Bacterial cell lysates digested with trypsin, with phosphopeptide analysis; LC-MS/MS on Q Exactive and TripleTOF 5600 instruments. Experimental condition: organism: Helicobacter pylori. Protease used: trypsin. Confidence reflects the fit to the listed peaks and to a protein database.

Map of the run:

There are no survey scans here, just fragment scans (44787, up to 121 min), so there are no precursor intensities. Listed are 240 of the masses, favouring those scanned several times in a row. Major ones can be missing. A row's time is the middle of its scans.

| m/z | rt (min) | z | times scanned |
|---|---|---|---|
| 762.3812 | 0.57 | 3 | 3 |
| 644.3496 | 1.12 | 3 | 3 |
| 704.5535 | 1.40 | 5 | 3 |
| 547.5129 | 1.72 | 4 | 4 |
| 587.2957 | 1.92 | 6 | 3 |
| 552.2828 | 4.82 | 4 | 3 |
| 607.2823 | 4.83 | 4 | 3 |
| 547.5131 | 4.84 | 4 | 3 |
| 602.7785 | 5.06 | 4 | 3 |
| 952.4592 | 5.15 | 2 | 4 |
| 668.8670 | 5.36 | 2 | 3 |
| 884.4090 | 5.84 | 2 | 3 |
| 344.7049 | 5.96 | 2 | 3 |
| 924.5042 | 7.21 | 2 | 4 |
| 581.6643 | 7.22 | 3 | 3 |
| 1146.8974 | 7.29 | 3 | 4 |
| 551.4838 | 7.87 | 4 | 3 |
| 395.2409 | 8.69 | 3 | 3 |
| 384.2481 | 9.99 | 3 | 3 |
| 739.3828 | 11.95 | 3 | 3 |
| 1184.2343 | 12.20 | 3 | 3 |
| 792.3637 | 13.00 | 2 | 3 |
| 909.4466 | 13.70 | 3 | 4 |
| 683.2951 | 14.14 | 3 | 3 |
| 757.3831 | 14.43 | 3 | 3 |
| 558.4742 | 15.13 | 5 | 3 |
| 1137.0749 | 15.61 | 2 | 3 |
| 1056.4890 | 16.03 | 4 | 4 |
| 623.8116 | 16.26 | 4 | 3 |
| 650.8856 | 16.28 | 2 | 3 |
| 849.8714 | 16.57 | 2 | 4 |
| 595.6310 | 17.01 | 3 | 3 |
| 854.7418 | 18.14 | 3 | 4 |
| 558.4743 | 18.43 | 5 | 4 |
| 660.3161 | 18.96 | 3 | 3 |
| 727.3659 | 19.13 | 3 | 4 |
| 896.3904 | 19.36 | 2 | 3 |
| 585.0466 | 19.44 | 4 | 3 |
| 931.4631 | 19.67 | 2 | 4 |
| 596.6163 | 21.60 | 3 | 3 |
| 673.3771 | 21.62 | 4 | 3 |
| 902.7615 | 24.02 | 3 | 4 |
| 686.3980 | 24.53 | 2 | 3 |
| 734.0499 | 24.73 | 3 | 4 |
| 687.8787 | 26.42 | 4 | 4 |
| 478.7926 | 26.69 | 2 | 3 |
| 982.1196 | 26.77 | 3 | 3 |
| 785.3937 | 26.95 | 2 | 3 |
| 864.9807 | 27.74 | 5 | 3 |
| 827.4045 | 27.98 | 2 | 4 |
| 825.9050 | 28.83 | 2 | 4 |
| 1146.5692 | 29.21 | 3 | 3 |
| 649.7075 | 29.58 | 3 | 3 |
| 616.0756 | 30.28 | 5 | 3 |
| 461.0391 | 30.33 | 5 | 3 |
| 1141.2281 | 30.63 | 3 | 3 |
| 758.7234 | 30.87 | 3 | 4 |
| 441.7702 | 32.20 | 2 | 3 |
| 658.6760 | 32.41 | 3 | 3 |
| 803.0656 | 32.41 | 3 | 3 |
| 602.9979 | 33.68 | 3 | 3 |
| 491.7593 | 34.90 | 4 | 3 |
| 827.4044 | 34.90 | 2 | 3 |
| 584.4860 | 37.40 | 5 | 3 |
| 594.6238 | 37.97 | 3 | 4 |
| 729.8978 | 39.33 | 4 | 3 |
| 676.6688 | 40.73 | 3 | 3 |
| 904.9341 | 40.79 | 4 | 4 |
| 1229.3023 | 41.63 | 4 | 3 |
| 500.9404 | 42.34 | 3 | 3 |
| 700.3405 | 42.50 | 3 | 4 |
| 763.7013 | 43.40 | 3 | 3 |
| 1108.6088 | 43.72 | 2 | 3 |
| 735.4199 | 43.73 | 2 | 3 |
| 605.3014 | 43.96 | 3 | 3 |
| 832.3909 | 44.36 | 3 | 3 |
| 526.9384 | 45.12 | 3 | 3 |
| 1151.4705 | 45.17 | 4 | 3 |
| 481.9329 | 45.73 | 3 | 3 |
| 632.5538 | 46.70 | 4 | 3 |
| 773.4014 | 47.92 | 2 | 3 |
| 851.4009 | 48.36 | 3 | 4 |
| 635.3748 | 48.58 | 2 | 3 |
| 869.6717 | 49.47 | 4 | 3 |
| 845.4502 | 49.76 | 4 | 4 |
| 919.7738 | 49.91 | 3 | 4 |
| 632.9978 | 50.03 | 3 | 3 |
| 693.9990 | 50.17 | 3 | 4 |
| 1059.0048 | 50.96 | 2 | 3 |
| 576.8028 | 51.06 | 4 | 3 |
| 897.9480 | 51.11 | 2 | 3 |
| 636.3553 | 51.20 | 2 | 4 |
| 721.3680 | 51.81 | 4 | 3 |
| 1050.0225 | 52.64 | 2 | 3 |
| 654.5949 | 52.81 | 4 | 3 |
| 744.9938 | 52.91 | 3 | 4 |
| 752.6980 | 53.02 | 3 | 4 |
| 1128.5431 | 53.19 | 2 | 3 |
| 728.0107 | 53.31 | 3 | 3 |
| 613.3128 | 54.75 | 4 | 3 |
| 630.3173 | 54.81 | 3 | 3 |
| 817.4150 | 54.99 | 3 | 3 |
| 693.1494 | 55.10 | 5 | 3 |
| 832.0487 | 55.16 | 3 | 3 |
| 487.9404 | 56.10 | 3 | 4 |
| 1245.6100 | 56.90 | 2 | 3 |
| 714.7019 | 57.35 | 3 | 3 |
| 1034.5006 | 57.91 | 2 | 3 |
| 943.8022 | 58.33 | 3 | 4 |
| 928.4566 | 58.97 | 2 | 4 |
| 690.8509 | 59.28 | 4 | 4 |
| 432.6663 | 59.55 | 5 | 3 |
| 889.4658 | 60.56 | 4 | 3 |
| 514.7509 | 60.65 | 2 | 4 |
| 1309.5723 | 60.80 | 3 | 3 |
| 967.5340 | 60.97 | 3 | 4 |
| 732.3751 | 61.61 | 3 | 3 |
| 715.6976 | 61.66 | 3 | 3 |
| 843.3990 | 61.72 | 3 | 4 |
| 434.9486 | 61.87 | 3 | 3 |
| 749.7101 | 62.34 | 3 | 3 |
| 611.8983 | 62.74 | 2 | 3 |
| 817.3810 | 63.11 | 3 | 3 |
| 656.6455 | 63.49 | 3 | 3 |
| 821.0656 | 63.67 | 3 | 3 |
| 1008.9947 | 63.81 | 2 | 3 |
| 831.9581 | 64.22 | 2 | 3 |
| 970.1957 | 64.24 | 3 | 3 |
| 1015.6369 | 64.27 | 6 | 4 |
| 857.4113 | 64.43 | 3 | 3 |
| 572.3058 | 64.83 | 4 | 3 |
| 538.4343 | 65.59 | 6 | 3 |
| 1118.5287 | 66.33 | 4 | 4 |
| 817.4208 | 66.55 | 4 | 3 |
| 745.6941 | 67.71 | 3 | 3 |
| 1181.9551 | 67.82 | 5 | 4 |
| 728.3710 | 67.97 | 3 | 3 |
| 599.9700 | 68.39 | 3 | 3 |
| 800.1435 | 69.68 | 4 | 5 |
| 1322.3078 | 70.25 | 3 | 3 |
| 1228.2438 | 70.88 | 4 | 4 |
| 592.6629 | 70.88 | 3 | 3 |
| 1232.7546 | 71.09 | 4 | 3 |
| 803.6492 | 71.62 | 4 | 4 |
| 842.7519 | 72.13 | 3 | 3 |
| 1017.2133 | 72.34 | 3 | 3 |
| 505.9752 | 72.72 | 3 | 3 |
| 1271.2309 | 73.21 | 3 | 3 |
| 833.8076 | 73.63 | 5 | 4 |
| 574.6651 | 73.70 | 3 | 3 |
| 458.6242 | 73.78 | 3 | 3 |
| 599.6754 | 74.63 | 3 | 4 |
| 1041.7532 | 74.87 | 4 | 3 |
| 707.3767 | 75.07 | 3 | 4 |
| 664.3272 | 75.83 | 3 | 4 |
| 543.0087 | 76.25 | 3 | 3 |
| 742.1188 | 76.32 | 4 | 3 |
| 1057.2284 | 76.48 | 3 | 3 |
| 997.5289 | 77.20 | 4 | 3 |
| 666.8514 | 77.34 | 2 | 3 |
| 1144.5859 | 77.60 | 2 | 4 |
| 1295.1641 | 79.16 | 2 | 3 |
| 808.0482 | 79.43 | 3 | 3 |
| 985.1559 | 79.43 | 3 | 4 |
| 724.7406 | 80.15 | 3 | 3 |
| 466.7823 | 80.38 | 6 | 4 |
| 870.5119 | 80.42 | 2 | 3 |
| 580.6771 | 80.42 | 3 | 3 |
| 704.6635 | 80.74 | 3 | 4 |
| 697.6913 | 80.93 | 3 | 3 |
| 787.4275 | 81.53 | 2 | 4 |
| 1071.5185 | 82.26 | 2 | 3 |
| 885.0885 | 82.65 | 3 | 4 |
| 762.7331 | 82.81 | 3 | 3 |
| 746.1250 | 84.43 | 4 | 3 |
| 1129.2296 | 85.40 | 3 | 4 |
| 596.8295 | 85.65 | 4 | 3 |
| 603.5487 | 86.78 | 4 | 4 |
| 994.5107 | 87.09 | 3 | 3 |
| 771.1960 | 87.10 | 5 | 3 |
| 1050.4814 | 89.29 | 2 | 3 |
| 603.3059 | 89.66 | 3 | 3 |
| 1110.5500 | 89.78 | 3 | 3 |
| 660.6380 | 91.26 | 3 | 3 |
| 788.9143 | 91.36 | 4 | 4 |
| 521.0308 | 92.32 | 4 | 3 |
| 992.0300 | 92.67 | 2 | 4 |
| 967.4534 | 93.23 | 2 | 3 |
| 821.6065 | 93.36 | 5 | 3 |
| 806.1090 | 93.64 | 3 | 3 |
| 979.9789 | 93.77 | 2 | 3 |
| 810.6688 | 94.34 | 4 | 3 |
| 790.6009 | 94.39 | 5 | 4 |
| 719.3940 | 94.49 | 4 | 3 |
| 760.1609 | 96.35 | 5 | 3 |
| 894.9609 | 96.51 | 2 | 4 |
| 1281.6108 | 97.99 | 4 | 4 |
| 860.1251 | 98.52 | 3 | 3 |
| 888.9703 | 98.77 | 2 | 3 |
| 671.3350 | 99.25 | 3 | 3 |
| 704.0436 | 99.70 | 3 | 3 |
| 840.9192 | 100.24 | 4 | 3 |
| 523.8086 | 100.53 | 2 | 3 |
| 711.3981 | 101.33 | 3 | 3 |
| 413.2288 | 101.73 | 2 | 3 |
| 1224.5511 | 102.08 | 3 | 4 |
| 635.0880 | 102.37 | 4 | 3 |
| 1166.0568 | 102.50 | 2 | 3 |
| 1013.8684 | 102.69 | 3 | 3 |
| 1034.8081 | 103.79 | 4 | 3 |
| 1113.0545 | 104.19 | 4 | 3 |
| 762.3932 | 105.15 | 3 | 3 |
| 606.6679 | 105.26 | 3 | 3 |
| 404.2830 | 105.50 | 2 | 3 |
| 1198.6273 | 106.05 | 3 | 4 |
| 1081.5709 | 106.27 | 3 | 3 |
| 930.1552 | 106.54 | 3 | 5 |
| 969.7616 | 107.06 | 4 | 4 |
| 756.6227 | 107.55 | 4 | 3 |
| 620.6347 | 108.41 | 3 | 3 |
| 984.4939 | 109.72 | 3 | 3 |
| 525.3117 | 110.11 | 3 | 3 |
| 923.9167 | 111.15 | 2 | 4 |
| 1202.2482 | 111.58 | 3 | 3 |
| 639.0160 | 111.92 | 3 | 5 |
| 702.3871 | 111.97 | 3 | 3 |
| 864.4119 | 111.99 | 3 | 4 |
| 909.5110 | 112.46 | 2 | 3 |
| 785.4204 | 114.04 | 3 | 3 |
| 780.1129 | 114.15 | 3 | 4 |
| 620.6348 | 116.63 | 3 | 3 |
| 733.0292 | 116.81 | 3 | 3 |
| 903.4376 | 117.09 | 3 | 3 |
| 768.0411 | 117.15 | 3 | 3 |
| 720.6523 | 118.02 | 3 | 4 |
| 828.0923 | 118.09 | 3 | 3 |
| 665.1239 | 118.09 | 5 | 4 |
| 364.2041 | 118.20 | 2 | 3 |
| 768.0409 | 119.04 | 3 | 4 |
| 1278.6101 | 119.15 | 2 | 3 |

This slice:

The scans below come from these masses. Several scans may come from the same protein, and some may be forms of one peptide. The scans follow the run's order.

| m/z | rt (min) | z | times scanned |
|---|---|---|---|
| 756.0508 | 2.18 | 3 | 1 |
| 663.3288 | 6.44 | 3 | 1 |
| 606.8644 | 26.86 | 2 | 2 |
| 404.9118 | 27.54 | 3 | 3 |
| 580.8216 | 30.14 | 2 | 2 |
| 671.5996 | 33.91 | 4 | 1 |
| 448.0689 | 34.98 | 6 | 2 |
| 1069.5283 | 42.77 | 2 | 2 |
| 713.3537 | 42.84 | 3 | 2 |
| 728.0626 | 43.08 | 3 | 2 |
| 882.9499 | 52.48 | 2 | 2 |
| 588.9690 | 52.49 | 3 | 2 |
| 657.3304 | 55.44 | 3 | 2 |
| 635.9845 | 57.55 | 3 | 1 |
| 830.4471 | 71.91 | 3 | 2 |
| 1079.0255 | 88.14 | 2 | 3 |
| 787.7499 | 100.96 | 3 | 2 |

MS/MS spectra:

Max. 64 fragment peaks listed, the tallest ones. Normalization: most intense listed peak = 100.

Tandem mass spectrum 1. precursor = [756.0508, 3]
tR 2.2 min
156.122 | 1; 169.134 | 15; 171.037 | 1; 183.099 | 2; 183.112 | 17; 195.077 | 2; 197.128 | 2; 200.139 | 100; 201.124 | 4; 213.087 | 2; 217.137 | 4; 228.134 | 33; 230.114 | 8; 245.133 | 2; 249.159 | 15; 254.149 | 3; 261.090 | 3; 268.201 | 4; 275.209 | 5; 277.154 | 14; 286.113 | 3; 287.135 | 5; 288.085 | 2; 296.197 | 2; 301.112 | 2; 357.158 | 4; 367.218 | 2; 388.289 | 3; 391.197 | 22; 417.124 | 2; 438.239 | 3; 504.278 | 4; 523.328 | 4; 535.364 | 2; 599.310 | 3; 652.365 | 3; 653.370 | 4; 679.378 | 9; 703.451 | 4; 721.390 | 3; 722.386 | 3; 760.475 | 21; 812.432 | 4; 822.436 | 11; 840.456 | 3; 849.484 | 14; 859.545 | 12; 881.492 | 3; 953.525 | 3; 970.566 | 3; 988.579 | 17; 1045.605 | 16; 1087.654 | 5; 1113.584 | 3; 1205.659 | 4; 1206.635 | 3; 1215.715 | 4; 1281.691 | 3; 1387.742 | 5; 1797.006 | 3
Suggested sequence: NIYLMEDGDQVEVGPAFIKK (prob. 99%)
Identified fragments: 200.14: a2, 217.14: internal LM-CO, 228.13: b2, 245.13: internal LM, 249.16: internal IY-CO, 254.15: internal VGP, 261.09: internal ME, 275.21: y2, 277.15: internal IY, 288.09: internal DGD, 301.11: internal GDQ, 388.29: y3, 391.20: b3, 417.12: internal EDGD, 504.28: b4, 535.36: y4, 703.45: y6, 760.48: y7, 859.55: y8, 970.57: y9-H2O, 988.58: y9, 1087.65: y10, 1215.72: y11, 1387.74: y13

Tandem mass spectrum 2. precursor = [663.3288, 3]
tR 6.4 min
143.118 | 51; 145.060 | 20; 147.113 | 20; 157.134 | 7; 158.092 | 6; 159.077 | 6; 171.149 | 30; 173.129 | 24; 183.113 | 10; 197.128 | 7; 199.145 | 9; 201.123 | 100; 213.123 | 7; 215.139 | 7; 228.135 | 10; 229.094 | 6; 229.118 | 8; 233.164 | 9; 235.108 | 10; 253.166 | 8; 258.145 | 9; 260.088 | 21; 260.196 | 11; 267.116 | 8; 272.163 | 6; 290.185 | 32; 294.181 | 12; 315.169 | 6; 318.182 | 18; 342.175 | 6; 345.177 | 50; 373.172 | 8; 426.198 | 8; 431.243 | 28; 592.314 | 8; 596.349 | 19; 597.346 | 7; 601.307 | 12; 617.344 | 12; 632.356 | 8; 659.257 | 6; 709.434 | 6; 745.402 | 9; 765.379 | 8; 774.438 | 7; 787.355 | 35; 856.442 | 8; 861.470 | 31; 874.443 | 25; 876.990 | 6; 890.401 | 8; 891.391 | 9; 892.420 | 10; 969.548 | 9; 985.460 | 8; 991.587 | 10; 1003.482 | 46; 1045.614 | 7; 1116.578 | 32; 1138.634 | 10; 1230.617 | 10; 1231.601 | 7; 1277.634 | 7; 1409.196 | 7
Suggested sequence: SGNLASLNDLEEQSVHFK (prob. 98%)
Identified fragments: 145.06: b2, 147.11: y1, 272.16: internal LAS, 294.18: y2, 315.17: internal SLN, 426.20: b5-NH3, 431.24: y3, 617.34: y5, 745.40: y6, 856.44: y7-H2O, 874.44: y7, 1003.48: y8, 1116.58: y9, 1231.60: y10

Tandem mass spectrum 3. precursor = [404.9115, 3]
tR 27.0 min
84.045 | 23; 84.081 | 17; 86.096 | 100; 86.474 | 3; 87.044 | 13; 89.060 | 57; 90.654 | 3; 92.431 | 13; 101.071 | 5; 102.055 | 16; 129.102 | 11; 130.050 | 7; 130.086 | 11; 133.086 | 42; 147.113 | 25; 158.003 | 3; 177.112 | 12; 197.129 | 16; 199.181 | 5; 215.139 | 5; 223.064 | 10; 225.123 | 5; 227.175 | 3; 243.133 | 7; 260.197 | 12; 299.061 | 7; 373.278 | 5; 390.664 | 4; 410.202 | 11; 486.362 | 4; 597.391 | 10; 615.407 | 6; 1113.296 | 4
Suggested sequence: EIQGGLELLLK (prob. 99%)
Identified fragments: 84.05: imm(E-H2O), 84.08: imm(K-NH3), 86.10: imm(L/I), 101.07: imm(Q), 102.06: a1, 129.10: y1-H2O, 130.09: y1-NH3, 147.11: y1, 199.18: internal LL-CO, 215.14: a2, 225.12: b2-H2O, 227.18: internal LL, 243.13: b2, 260.20: y2, 373.28: y3, 410.20: b4-H2O, 486.36: y4, 597.39: y5-H2O, 615.41: y5

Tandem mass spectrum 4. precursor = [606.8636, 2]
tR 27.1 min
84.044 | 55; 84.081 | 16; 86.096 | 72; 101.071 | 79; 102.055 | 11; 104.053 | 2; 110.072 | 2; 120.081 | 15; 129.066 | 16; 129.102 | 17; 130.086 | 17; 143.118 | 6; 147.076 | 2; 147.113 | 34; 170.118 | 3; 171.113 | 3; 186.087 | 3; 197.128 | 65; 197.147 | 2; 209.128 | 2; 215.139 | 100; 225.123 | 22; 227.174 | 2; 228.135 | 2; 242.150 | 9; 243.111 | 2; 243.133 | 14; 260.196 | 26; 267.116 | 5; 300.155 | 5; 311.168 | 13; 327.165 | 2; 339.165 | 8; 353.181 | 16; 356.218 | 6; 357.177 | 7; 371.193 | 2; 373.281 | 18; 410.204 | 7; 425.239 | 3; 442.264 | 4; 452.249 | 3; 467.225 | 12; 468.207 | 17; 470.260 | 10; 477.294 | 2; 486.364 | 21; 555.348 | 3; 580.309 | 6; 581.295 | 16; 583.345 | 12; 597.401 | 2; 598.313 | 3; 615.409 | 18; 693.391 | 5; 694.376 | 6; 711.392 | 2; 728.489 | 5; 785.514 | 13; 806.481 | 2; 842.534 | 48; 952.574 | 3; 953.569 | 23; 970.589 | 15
The same neutral mass as scan 3, in a different charge state and at about the same time. Recurring here: scan 3's b2, y1, y2, y3, y4 and y5.
Suggested sequence: EIQGGLELLLK (prob. 99%)
Identified fragments: 84.04: imm(E-H2O), 84.08: imm(K-NH3), 86.10: imm(L/I), 101.07: imm(Q), 102.06: a1, 129.10: y1-H2O, 130.09: y1-NH3, 143.12: internal GL-CO, 147.11: y1, 171.11: internal GL, 186.09: internal QG, 215.14: a2, 225.12: b2-H2O, 227.17: internal LL, 228.14: internal GGL, 242.15: internal IQ, 243.11: internal QGG, 243.13: b2, 260.20: y2, 300.16: internal GLE, 353.18: b3-H2O, 356.22: internal LEL, 357.18: internal GGLE, 371.19: b3, 373.28: y3, 410.20: b4-H2O, 467.23: b5-H2O, 468.21: b5-NH3, 486.36: y4, 580.31: b6-H2O, 581.30: b6-NH3, 597.40: y5-H2O, 598.31: b6, 615.41: y5, 728.49: y6, 785.51: y7, 842.53: y8, 952.57: y9-H2O, 953.57: y9-NH3, 970.59: y9

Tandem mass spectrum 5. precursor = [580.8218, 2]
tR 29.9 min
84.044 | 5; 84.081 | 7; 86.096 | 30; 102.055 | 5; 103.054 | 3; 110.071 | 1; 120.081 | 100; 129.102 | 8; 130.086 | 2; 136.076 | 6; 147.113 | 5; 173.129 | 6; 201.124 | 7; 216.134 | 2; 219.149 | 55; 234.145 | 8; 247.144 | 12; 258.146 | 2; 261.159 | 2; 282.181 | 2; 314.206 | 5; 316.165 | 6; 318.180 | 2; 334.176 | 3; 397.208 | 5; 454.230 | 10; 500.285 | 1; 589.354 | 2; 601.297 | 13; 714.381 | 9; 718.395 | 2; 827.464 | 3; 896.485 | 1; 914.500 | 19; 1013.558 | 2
Suggested sequence: FVSLLFGYSK (prob. 99%)
Identified fragments: 84.08: imm(K-NH3), 86.10: imm(L/I), 120.08: imm(F), 129.10: y1-H2O, 130.09: y1-NH3, 136.08: imm(Y), 147.11: y1, 173.13: internal SL-CO, 201.12: internal SL, 216.13: y2-H2O, 219.15: a2, 234.15: y2, 247.14: b2, 261.16: internal LF, 314.21: internal SLL, 316.17: b3-H2O, 318.18: internal LFG, 334.18: b3, 397.21: y3, 454.23: y4, 601.30: y5, 714.38: y6, 827.46: y7, 896.49: y8-H2O, 914.50: y8, 1013.56: y9

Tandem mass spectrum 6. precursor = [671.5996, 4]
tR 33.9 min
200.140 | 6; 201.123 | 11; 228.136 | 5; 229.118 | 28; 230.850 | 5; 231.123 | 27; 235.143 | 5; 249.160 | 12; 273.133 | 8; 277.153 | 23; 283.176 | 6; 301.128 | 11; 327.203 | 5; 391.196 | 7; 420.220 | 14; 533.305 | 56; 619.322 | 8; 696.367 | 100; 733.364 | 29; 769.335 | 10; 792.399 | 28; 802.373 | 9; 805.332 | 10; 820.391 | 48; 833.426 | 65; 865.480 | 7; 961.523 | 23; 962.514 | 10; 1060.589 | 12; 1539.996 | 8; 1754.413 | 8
Suggested sequence: RYEGINSHNLYLYVKHYLSSAR (prob. 90%)
Identified fragments: 200.14: internal IN-CO, 201.12: internal LS, 228.14: internal IN, 249.16: internal LY-CO, 273.13: internal HY-CO, 277.15: internal LY, 301.13: internal HY, 391.20: internal NLY, 420.22: y4, 533.31: y5, 619.32: b5, 696.37: y6, 733.36: b6, 792.40: a7, 820.39: b7, 833.43: y7, 961.52: y8, 962.51: y8 isotope, 1060.59: y9

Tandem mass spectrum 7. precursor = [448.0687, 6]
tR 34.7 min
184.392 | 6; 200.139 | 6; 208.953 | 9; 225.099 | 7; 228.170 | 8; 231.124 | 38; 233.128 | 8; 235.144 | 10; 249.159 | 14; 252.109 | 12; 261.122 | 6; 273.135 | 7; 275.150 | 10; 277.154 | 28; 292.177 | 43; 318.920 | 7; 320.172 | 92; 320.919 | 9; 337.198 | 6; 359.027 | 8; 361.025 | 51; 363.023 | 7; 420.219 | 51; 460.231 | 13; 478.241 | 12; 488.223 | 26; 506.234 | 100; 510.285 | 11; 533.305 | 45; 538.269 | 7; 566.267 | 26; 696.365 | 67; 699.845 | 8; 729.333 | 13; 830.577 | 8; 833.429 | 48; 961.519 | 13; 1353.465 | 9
Same neutral mass as scan 6, at another charge. Shared peaks include scan 6's y4, y5, y6, y7 and y8.
Suggested sequence: RYEGINSHNLYLYVKHYLSSAR (prob. 90%)
Identified fragments: 225.10: internal SH, 228.17: internal VK, 249.16: internal LY-CO, 252.11: internal HN, 277.15: internal LY, 292.18: a2, 320.17: b2, 420.22: y4, 478.24: a4, 488.22: b4-H2O, 506.23: b4, 533.31: y5, 696.37: y6, 833.43: y7, 961.52: y8

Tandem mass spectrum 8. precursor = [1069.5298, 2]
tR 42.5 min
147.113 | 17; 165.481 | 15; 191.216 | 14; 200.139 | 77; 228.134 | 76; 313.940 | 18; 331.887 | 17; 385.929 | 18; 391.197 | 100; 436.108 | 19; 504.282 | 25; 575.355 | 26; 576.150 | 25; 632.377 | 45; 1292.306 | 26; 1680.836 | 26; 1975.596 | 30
Compared with scan 1, this peptide measures about 128.09 Da lighter. The peaks in common include that scan's b2, b3 and b4. Moved by the same mass: that scan's y6 to 575.36 (y5 here), y7 to 632.38 (y6 here).
Suggested sequence: NIYLMEDGDQVEVGPAFIK (prob. 90%)
Identified fragments: 147.11: y1, 200.14: a2, 228.13: b2, 391.20: b3, 504.28: b4, 575.36: y5, 632.38: y6

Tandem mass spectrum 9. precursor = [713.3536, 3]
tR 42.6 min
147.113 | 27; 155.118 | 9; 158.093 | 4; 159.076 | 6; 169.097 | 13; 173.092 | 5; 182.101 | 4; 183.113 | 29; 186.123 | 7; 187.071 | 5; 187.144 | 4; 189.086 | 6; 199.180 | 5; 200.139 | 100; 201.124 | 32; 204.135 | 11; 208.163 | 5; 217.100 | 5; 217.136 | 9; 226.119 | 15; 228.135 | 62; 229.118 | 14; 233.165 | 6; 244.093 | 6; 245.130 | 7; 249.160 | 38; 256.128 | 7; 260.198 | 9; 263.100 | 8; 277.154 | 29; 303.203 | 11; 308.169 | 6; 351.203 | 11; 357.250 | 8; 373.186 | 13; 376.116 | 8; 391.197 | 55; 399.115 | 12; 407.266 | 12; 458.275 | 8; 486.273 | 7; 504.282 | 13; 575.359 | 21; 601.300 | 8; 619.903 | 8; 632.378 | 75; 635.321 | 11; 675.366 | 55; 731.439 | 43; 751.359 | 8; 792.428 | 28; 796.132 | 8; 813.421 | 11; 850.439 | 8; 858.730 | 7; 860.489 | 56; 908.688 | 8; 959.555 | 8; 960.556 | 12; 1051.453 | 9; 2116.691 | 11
Same neutral mass as scan 8, in a different charge state and at about the same time. The peaks in common include that scan's b2, b3, b4, y1, y5 and y6.
Suggested sequence: NIYLMEDGDQVEVGPAFIK (prob. 99%)
Identified fragments: 147.11: y1, 169.10: internal PA, 200.14: a2, 201.12: internal VE-CO, 204.14: y3++, 217.14: internal LM-CO, 226.12: internal GPA, 228.14: b2, 229.12: internal VE, 244.09: internal DQ, 245.13: internal LM, 249.16: internal IY-CO, 260.20: y2, 277.15: internal IY, 373.19: b3-H2O, 376.12: internal MED, 391.20: b3, 407.27: y3, 486.27: b4-H2O, 504.28: b4, 575.36: y5, 632.38: y6, 635.32: b5, 731.44: y7, 860.49: y8, 959.56: y9, 1051.45: b9

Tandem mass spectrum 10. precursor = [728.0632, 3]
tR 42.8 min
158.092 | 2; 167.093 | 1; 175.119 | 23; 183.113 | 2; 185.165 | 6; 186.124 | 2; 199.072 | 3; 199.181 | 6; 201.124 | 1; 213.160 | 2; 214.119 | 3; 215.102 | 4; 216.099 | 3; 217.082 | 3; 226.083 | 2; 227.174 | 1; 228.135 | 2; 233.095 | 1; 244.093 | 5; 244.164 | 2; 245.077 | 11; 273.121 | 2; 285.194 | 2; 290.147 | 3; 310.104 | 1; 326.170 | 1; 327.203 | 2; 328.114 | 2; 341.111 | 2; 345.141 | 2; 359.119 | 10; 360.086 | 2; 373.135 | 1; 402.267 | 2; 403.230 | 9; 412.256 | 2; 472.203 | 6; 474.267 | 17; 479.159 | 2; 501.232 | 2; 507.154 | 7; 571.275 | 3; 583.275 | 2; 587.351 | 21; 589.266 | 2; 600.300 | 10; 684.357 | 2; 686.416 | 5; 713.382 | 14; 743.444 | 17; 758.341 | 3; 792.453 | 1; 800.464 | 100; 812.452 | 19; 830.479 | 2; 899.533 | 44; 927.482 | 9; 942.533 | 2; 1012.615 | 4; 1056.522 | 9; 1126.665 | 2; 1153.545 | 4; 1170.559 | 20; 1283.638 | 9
Suggested sequence: KNEEVLVDENLVGGVIALDR (prob. 99%)
Identified fragments: 158.09: y1-NH3, 175.12: y1, 185.17: internal VL-CO, 213.16: internal VL, 214.12: internal VGG, 215.10: internal VD, 216.10: internal NE-CO, 217.08: internal DE-CO, 226.08: internal NE-H2O, 228.14: internal NL, 244.09: internal NE, 245.08: internal DE, 273.12: y2-NH3, 290.15: y2, 327.20: internal NLV, 341.11: internal DEN-H2O, 359.12: internal DEN, 373.14: internal NEE, 403.23: y3, 472.20: internal NEEV, 474.27: y4, 501.23: b4, 583.28: b5-NH3, 587.35: y5, 600.30: b5, 686.42: y6, 713.38: b6, 743.44: y7, 800.46: y8, 812.45: b7, 899.53: y9, 927.48: b8, 1012.62: y10, 1056.52: b9, 1126.67: y11, 1153.55: b10-NH3, 1170.56: b10, 1283.64: b11

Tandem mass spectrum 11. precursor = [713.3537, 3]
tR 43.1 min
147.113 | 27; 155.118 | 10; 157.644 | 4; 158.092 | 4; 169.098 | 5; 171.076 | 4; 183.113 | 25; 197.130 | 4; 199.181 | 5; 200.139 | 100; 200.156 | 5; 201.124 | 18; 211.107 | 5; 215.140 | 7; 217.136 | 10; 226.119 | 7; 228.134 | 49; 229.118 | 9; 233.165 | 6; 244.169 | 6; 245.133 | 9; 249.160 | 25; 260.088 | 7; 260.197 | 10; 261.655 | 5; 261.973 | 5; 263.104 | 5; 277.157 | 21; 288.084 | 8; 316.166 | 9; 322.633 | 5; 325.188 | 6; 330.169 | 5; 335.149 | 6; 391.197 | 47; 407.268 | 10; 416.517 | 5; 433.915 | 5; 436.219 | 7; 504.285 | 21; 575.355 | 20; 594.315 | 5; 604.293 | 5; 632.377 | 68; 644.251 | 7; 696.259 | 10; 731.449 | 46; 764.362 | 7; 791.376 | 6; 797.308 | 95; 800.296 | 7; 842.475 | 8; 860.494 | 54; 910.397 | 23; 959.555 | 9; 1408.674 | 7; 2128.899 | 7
The same precursor as scan 9. Recurring here: that scan's y1, y2, y3, y5, y6, y7, y8 and y9.
Suggested sequence: NIYLMEDGDQVEVGPAFIK (prob. 99%)
Identified fragments: 147.11: y1, 169.10: internal PA, 200.14: a2, 201.12: internal VE-CO, 211.11: b2-NH3, 217.14: internal LM-CO, 226.12: internal GPA, 228.13: b2, 229.12: internal VE, 245.13: internal LM, 249.16: internal IY-CO, 260.20: y2, 277.16: internal IY, 288.08: internal DGD, 316.17: internal PAF, 325.19: internal VGPA, 391.20: b3, 407.27: y3, 504.29: b4, 575.36: y5, 632.38: y6, 731.45: y7, 764.36: b6, 842.48: y8-H2O, 860.49: y8, 959.56: y9

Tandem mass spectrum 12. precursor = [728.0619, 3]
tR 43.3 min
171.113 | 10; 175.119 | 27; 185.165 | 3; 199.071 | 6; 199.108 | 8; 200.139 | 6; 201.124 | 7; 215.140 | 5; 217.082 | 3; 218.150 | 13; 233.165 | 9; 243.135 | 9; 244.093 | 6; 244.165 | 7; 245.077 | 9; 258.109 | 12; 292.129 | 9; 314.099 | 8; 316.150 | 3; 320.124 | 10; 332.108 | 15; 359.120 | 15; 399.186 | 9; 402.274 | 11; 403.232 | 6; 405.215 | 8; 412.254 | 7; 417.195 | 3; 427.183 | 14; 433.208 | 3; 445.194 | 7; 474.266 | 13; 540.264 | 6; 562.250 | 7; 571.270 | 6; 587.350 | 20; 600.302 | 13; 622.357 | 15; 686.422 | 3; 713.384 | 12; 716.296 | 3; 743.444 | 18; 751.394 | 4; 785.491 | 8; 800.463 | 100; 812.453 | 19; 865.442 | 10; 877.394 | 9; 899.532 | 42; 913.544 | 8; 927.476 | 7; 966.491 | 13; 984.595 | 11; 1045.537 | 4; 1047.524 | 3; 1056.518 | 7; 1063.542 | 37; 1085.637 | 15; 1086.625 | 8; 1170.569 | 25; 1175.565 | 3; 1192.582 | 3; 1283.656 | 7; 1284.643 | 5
Same precursor as scan 10. The peaks in common include scan 10's y1, y3, y4, y5, y6, y7, y8 and y9.
Suggested sequence: KNEEVLVDENLVGGVIALDR (prob. 99%)
Identified fragments: 175.12: y1, 217.08: internal DE-CO, 244.09: internal NE, 245.08: internal DE, 359.12: internal DEN, 403.23: y3, 474.27: y4, 587.35: y5, 600.30: b5, 686.42: y6, 713.38: b6, 743.44: y7, 800.46: y8, 812.45: b7, 899.53: y9, 927.48: b8, 1056.52: b9, 1170.57: b10, 1283.66: b11, 1284.64: b11 isotope
Looks chimeric with: AGELTAQALALLER, 2+, precursor 728.41. Ions: 258.11: b3, 785.49: y7, 913.54: y8, 984.60: y9, 1085.64: y10

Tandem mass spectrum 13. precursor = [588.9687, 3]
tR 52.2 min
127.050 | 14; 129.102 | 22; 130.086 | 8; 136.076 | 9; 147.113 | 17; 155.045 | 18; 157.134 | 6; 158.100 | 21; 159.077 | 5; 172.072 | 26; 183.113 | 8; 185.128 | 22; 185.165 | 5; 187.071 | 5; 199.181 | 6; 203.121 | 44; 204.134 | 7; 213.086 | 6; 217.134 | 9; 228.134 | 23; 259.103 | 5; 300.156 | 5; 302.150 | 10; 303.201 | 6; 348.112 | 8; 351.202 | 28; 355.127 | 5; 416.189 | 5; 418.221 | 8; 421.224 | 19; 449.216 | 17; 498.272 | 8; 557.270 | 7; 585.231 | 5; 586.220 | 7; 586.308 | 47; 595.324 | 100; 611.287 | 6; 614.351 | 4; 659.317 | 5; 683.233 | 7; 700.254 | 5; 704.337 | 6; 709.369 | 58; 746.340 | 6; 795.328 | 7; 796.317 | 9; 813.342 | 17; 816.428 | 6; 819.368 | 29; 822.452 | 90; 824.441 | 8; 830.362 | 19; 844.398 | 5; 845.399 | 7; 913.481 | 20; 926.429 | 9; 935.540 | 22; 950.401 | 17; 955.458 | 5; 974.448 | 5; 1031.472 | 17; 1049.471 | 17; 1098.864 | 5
Suggested sequence: GNSSQENLIINPFGFK (prob. 99%)
Identified fragments: 129.10: y1-H2O, 130.09: y1-NH3, 147.11: y1, 155.05: b2-NH3, 172.07: b2, 228.13: internal NL, 259.10: b3, 302.15: internal PFG, 351.20: y3, 416.19: internal NPFG, 449.22: internal PFGF, 498.27: y4, 585.23: b6-H2O, 595.32: y5, 700.25: b7-NH3, 709.37: y6, 813.34: b8-NH3, 822.45: y7, 830.36: b8, 926.43: b9-NH3, 935.54: y8

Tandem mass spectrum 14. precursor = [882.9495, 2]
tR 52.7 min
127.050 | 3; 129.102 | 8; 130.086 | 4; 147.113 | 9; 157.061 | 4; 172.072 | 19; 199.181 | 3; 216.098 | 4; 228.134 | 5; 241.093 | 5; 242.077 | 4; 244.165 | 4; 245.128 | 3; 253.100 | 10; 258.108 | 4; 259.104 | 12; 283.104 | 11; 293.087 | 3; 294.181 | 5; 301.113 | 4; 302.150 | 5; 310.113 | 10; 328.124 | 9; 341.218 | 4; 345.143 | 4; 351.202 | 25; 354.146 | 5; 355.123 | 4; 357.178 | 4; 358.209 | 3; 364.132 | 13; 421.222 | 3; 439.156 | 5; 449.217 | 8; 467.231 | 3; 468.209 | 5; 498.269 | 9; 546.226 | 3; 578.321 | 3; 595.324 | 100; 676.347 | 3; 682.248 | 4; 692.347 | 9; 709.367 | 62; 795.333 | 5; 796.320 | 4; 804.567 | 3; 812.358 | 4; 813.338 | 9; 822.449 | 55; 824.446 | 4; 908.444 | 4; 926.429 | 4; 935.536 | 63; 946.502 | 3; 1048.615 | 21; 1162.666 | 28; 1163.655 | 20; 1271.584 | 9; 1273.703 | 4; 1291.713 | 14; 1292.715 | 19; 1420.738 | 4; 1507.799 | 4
Same neutral mass as scan 13, in a different charge state. The peaks in common include scan 13's b3, y1, y3, y4, y5, y6, y7 and y8.
Suggested sequence: GNSSQENLIINPFGFK (prob. 99%)
Identified fragments: 129.10: y1-H2O, 130.09: y1-NH3, 147.11: y1, 172.07: b2, 216.10: internal SQ, 228.13: internal NL, 241.09: b3-H2O, 242.08: b3-NH3, 245.13: internal PF, 258.11: internal QE, 259.10: b3, 294.18: y2, 302.15: internal PFG, 328.12: b4-H2O, 341.22: internal NLI, 345.14: internal SQE, 351.20: y3, 357.18: internal ENL, 449.22: internal PFGF, 498.27: y4, 595.32: y5, 692.35: y6-NH3, 709.37: y6, 812.36: b8-H2O, 813.34: b8-NH3, 822.45: y7, 926.43: b9-NH3, 935.54: y8, 1048.62: y9, 1162.67: y10, 1163.66: y10 isotope, 1273.70: y11-H2O, 1291.71: y11, 1292.72: y11 isotope

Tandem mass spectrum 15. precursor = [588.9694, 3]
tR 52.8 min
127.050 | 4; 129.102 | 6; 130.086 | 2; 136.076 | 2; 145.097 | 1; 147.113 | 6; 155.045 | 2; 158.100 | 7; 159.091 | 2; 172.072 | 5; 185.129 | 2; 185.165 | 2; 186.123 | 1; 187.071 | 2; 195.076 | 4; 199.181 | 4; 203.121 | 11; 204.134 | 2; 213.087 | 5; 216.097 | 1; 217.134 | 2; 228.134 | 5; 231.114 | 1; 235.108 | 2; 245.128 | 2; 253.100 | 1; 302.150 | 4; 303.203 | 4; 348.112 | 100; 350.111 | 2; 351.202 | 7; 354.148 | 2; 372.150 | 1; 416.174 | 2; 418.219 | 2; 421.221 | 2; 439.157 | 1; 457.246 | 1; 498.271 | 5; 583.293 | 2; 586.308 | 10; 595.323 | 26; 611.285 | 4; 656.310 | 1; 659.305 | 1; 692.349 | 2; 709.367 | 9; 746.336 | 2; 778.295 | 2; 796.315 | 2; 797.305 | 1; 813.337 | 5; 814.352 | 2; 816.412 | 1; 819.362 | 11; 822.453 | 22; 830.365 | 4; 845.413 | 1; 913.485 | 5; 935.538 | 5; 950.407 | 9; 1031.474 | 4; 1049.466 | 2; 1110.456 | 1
Same neutral mass as scan 14, at another charge and at about the same time. The peaks in common include scan 14's b2, y1, y3, y4, y5, y6, y7 and y8.
Suggested sequence: GNSSQENLIINPFGFK (prob. 98%)
Identified fragments: 129.10: y1-H2O, 130.09: y1-NH3, 147.11: y1, 155.05: b2-NH3, 172.07: b2, 302.15: internal PFG, 351.20: y3, 372.15: internal QEN, 498.27: y4, 583.29: parent-NH3+++, 595.32: y5, 709.37: y6, 813.34: b8-NH3, 814.35: b8-NH3 isotope, 822.45: y7, 830.37: b8, 935.54: y8

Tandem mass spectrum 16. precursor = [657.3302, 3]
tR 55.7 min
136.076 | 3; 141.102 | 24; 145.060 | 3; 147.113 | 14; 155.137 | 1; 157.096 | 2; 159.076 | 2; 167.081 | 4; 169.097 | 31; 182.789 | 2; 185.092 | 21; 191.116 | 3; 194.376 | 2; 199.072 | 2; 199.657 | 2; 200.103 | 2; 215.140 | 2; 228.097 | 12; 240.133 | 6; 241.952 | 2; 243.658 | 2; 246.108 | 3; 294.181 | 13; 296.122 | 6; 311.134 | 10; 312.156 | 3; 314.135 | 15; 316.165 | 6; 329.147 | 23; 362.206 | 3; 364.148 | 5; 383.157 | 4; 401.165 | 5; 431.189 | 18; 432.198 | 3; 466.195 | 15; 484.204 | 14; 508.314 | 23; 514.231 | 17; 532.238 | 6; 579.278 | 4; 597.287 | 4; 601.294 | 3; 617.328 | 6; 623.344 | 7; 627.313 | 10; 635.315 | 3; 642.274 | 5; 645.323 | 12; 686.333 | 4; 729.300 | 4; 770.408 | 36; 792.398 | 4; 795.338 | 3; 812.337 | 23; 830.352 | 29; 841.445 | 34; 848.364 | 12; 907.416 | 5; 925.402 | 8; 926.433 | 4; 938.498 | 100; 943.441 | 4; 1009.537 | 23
Suggested sequence: SGTTPSESTIAPAFDTLFK (prob. 99%)
Identified fragments: 141.10: internal AP-CO, 145.06: b2, 147.11: y1, 157.10: internal PS-CO, 159.08: internal GT, 167.08: internal PS-H2O, 169.10: internal AP, 185.09: internal PS, 215.14: internal TI, 228.10: b3-H2O, 240.13: internal APA, 246.11: b3, 294.18: y2, 296.12: internal PSE-H2O, 314.14: internal PSE, 316.17: internal PAF, 329.15: b4-H2O, 362.21: internal TLF, 364.15: internal FDT, 401.17: internal PSES, 431.19: internal PAFD, 432.20: internal PAFD isotope, 508.31: y4, 532.24: internal PAFDT, 623.34: y5, 642.27: b7-H2O, 645.32: internal PAFDTL, 729.30: b8-H2O, 770.41: y6, 830.35: b9-H2O, 841.45: y7, 848.36: b9, 938.50: y8, 943.44: b10-H2O, 1009.54: y9

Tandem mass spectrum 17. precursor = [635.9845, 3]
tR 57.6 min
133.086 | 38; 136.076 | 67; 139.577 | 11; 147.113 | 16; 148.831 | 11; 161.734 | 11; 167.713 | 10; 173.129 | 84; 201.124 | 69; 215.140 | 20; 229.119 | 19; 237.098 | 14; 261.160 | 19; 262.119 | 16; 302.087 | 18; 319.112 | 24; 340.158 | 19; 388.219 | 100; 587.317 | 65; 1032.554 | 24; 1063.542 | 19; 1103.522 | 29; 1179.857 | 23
Suggested sequence: no peptide assigned

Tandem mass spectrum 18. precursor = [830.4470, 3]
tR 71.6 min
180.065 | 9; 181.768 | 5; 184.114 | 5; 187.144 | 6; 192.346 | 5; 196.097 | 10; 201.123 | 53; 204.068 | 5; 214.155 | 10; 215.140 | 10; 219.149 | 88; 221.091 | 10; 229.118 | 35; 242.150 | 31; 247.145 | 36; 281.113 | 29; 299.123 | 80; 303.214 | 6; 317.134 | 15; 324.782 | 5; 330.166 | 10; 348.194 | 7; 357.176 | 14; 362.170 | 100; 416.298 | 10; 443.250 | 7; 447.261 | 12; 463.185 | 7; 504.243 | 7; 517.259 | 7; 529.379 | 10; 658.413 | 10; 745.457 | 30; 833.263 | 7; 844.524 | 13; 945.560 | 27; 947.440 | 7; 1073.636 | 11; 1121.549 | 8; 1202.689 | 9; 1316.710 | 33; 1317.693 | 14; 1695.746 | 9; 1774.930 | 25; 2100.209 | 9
Suggested sequence: VFDIQITDLQNEQTVSEILRK (prob. 99%)
Identified fragments: 187.14: internal IT-CO, 201.12: internal TV, 214.16: internal IQ-CO, 215.14: internal IT, 219.15: a2, 229.12: internal DI, 242.15: internal IQ, 247.15: b2, 303.21: y2, 330.17: internal ITD, 357.18: internal DIQ, 362.17: b3, 416.30: y3, 443.25: internal ITDL, 504.24: internal FDIQ, 529.38: y4, 658.41: y5, 745.46: y6, 844.52: y7, 945.56: y8, 1073.64: y9, 1202.69: y10, 1316.71: y11, 1317.69: y11 isotope

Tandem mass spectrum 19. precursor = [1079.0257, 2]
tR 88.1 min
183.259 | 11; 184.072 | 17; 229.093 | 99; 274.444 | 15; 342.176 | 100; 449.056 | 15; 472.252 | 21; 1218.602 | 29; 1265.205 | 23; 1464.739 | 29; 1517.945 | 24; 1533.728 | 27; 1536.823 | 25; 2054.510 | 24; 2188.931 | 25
Suggested sequence: NNLYGMVFGLNSFDITSHK (prob. 90%)
Identified fragments: 229.09: b2, 342.18: b3, 472.25: y4, 1218.60: y11, 1464.74: y13

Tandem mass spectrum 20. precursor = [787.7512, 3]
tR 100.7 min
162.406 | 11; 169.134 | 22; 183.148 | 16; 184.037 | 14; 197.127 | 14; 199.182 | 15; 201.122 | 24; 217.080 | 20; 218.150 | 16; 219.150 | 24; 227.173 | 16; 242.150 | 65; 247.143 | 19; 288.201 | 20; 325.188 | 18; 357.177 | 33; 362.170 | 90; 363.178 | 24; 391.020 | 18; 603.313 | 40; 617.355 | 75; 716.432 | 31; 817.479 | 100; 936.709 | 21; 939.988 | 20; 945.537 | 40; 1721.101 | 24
Against scan 18, this peptide measures about 128.09 Da lighter. Recurring here: scan 18's b2 and b3. Moved by the same mass: scan 18's y6 to 617.36 (y5 here), y7 to 716.43 (y6 here), y8 to 817.48 (y7 here), y9 to 945.54 (y8 here).
Suggested sequence: VFDIQITDLQNEQTVSEILR (prob. 90%)
Identified fragments: 199.18: internal IL-CO, 201.12: internal TV, 217.08: internal TD, 219.15: a2, 227.17: internal IL, 242.15: internal IQ, 247.14: b2, 288.20: y2, 357.18: internal DIQ, 362.17: b3, 363.18: b3 isotope, 603.31: b5, 617.36: y5, 716.43: y6, 817.48: y7, 945.54: y8

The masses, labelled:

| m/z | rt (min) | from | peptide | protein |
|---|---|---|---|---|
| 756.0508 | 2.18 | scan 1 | NIYLMEDGDQVEVGPAFIKK | rnj |
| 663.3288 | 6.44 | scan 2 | SGNLASLNDLEEQSVHFK | Hemolysin (A0A1Q2RUL0) (or a close relative) |
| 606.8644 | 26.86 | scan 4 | EIQGGLELLLK | a variant or close relative of rnj |
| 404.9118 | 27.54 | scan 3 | EIQGGLELLLK | a variant or close relative of rnj |
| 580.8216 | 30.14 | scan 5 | FVSLLFGYSK | Cag pathogenicity island protein (Q75XG8) |
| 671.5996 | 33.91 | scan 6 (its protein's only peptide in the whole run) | RYEGINSHNLYLYVKHYLSSAR | a variant or close relative of rplD (rests on one peptide) |
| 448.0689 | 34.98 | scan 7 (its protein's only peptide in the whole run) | RYEGINSHNLYLYVKHYLSSAR | a variant or close relative of rplD (rests on one peptide) |
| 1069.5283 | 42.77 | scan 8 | NIYLMEDGDQVEVGPAFIK | rnj |
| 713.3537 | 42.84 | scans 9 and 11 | NIYLMEDGDQVEVGPAFIK | rnj |
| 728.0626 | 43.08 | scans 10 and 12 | KNEEVLVDENLVGGVIALDR | Cag pathogenicity island protein (Q75XG8) |
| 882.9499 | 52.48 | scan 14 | GNSSQENLIINPFGFK | Cag pathogenicity island protein (Q75XG8) |
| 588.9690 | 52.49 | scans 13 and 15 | GNSSQENLIINPFGFK | Cag pathogenicity island protein (Q75XG8) |
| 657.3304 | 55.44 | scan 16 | SGTTPSESTIAPAFDTLFK | rnj |
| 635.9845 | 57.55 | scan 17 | unknown | - |
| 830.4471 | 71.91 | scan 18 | VFDIQITDLQNEQTVSEILRK | Cag pathogenicity island protein (Q75XG8) |
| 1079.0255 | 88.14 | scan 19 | NNLYGMVFGLNSFDITSHK | a variant or close relative of Hemolysin (A0A1Q2RUL0) |
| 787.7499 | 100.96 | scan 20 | VFDIQITDLQNEQTVSEILR | Cag pathogenicity island protein (Q75XG8) |

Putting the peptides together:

- Scans 1, 3, 4, 8, 9, 11 and 16: 4 peptides of Ribonuclease J (rnj, Q9ZJI6) or of its close relatives.
- Scans 2 and 19: 2 peptides of Hemolysin (F7218_05725, A0A1Q2RUL0) or of its close relatives.
- Scans 5, 10, 12, 13, 14, 15, 18 and 20: 5 peptides of Cag pathogenicity island protein (HP0530, Q75XG8). These scans cover residues 5-24, 101-110 and 203-239 of its 252 residues.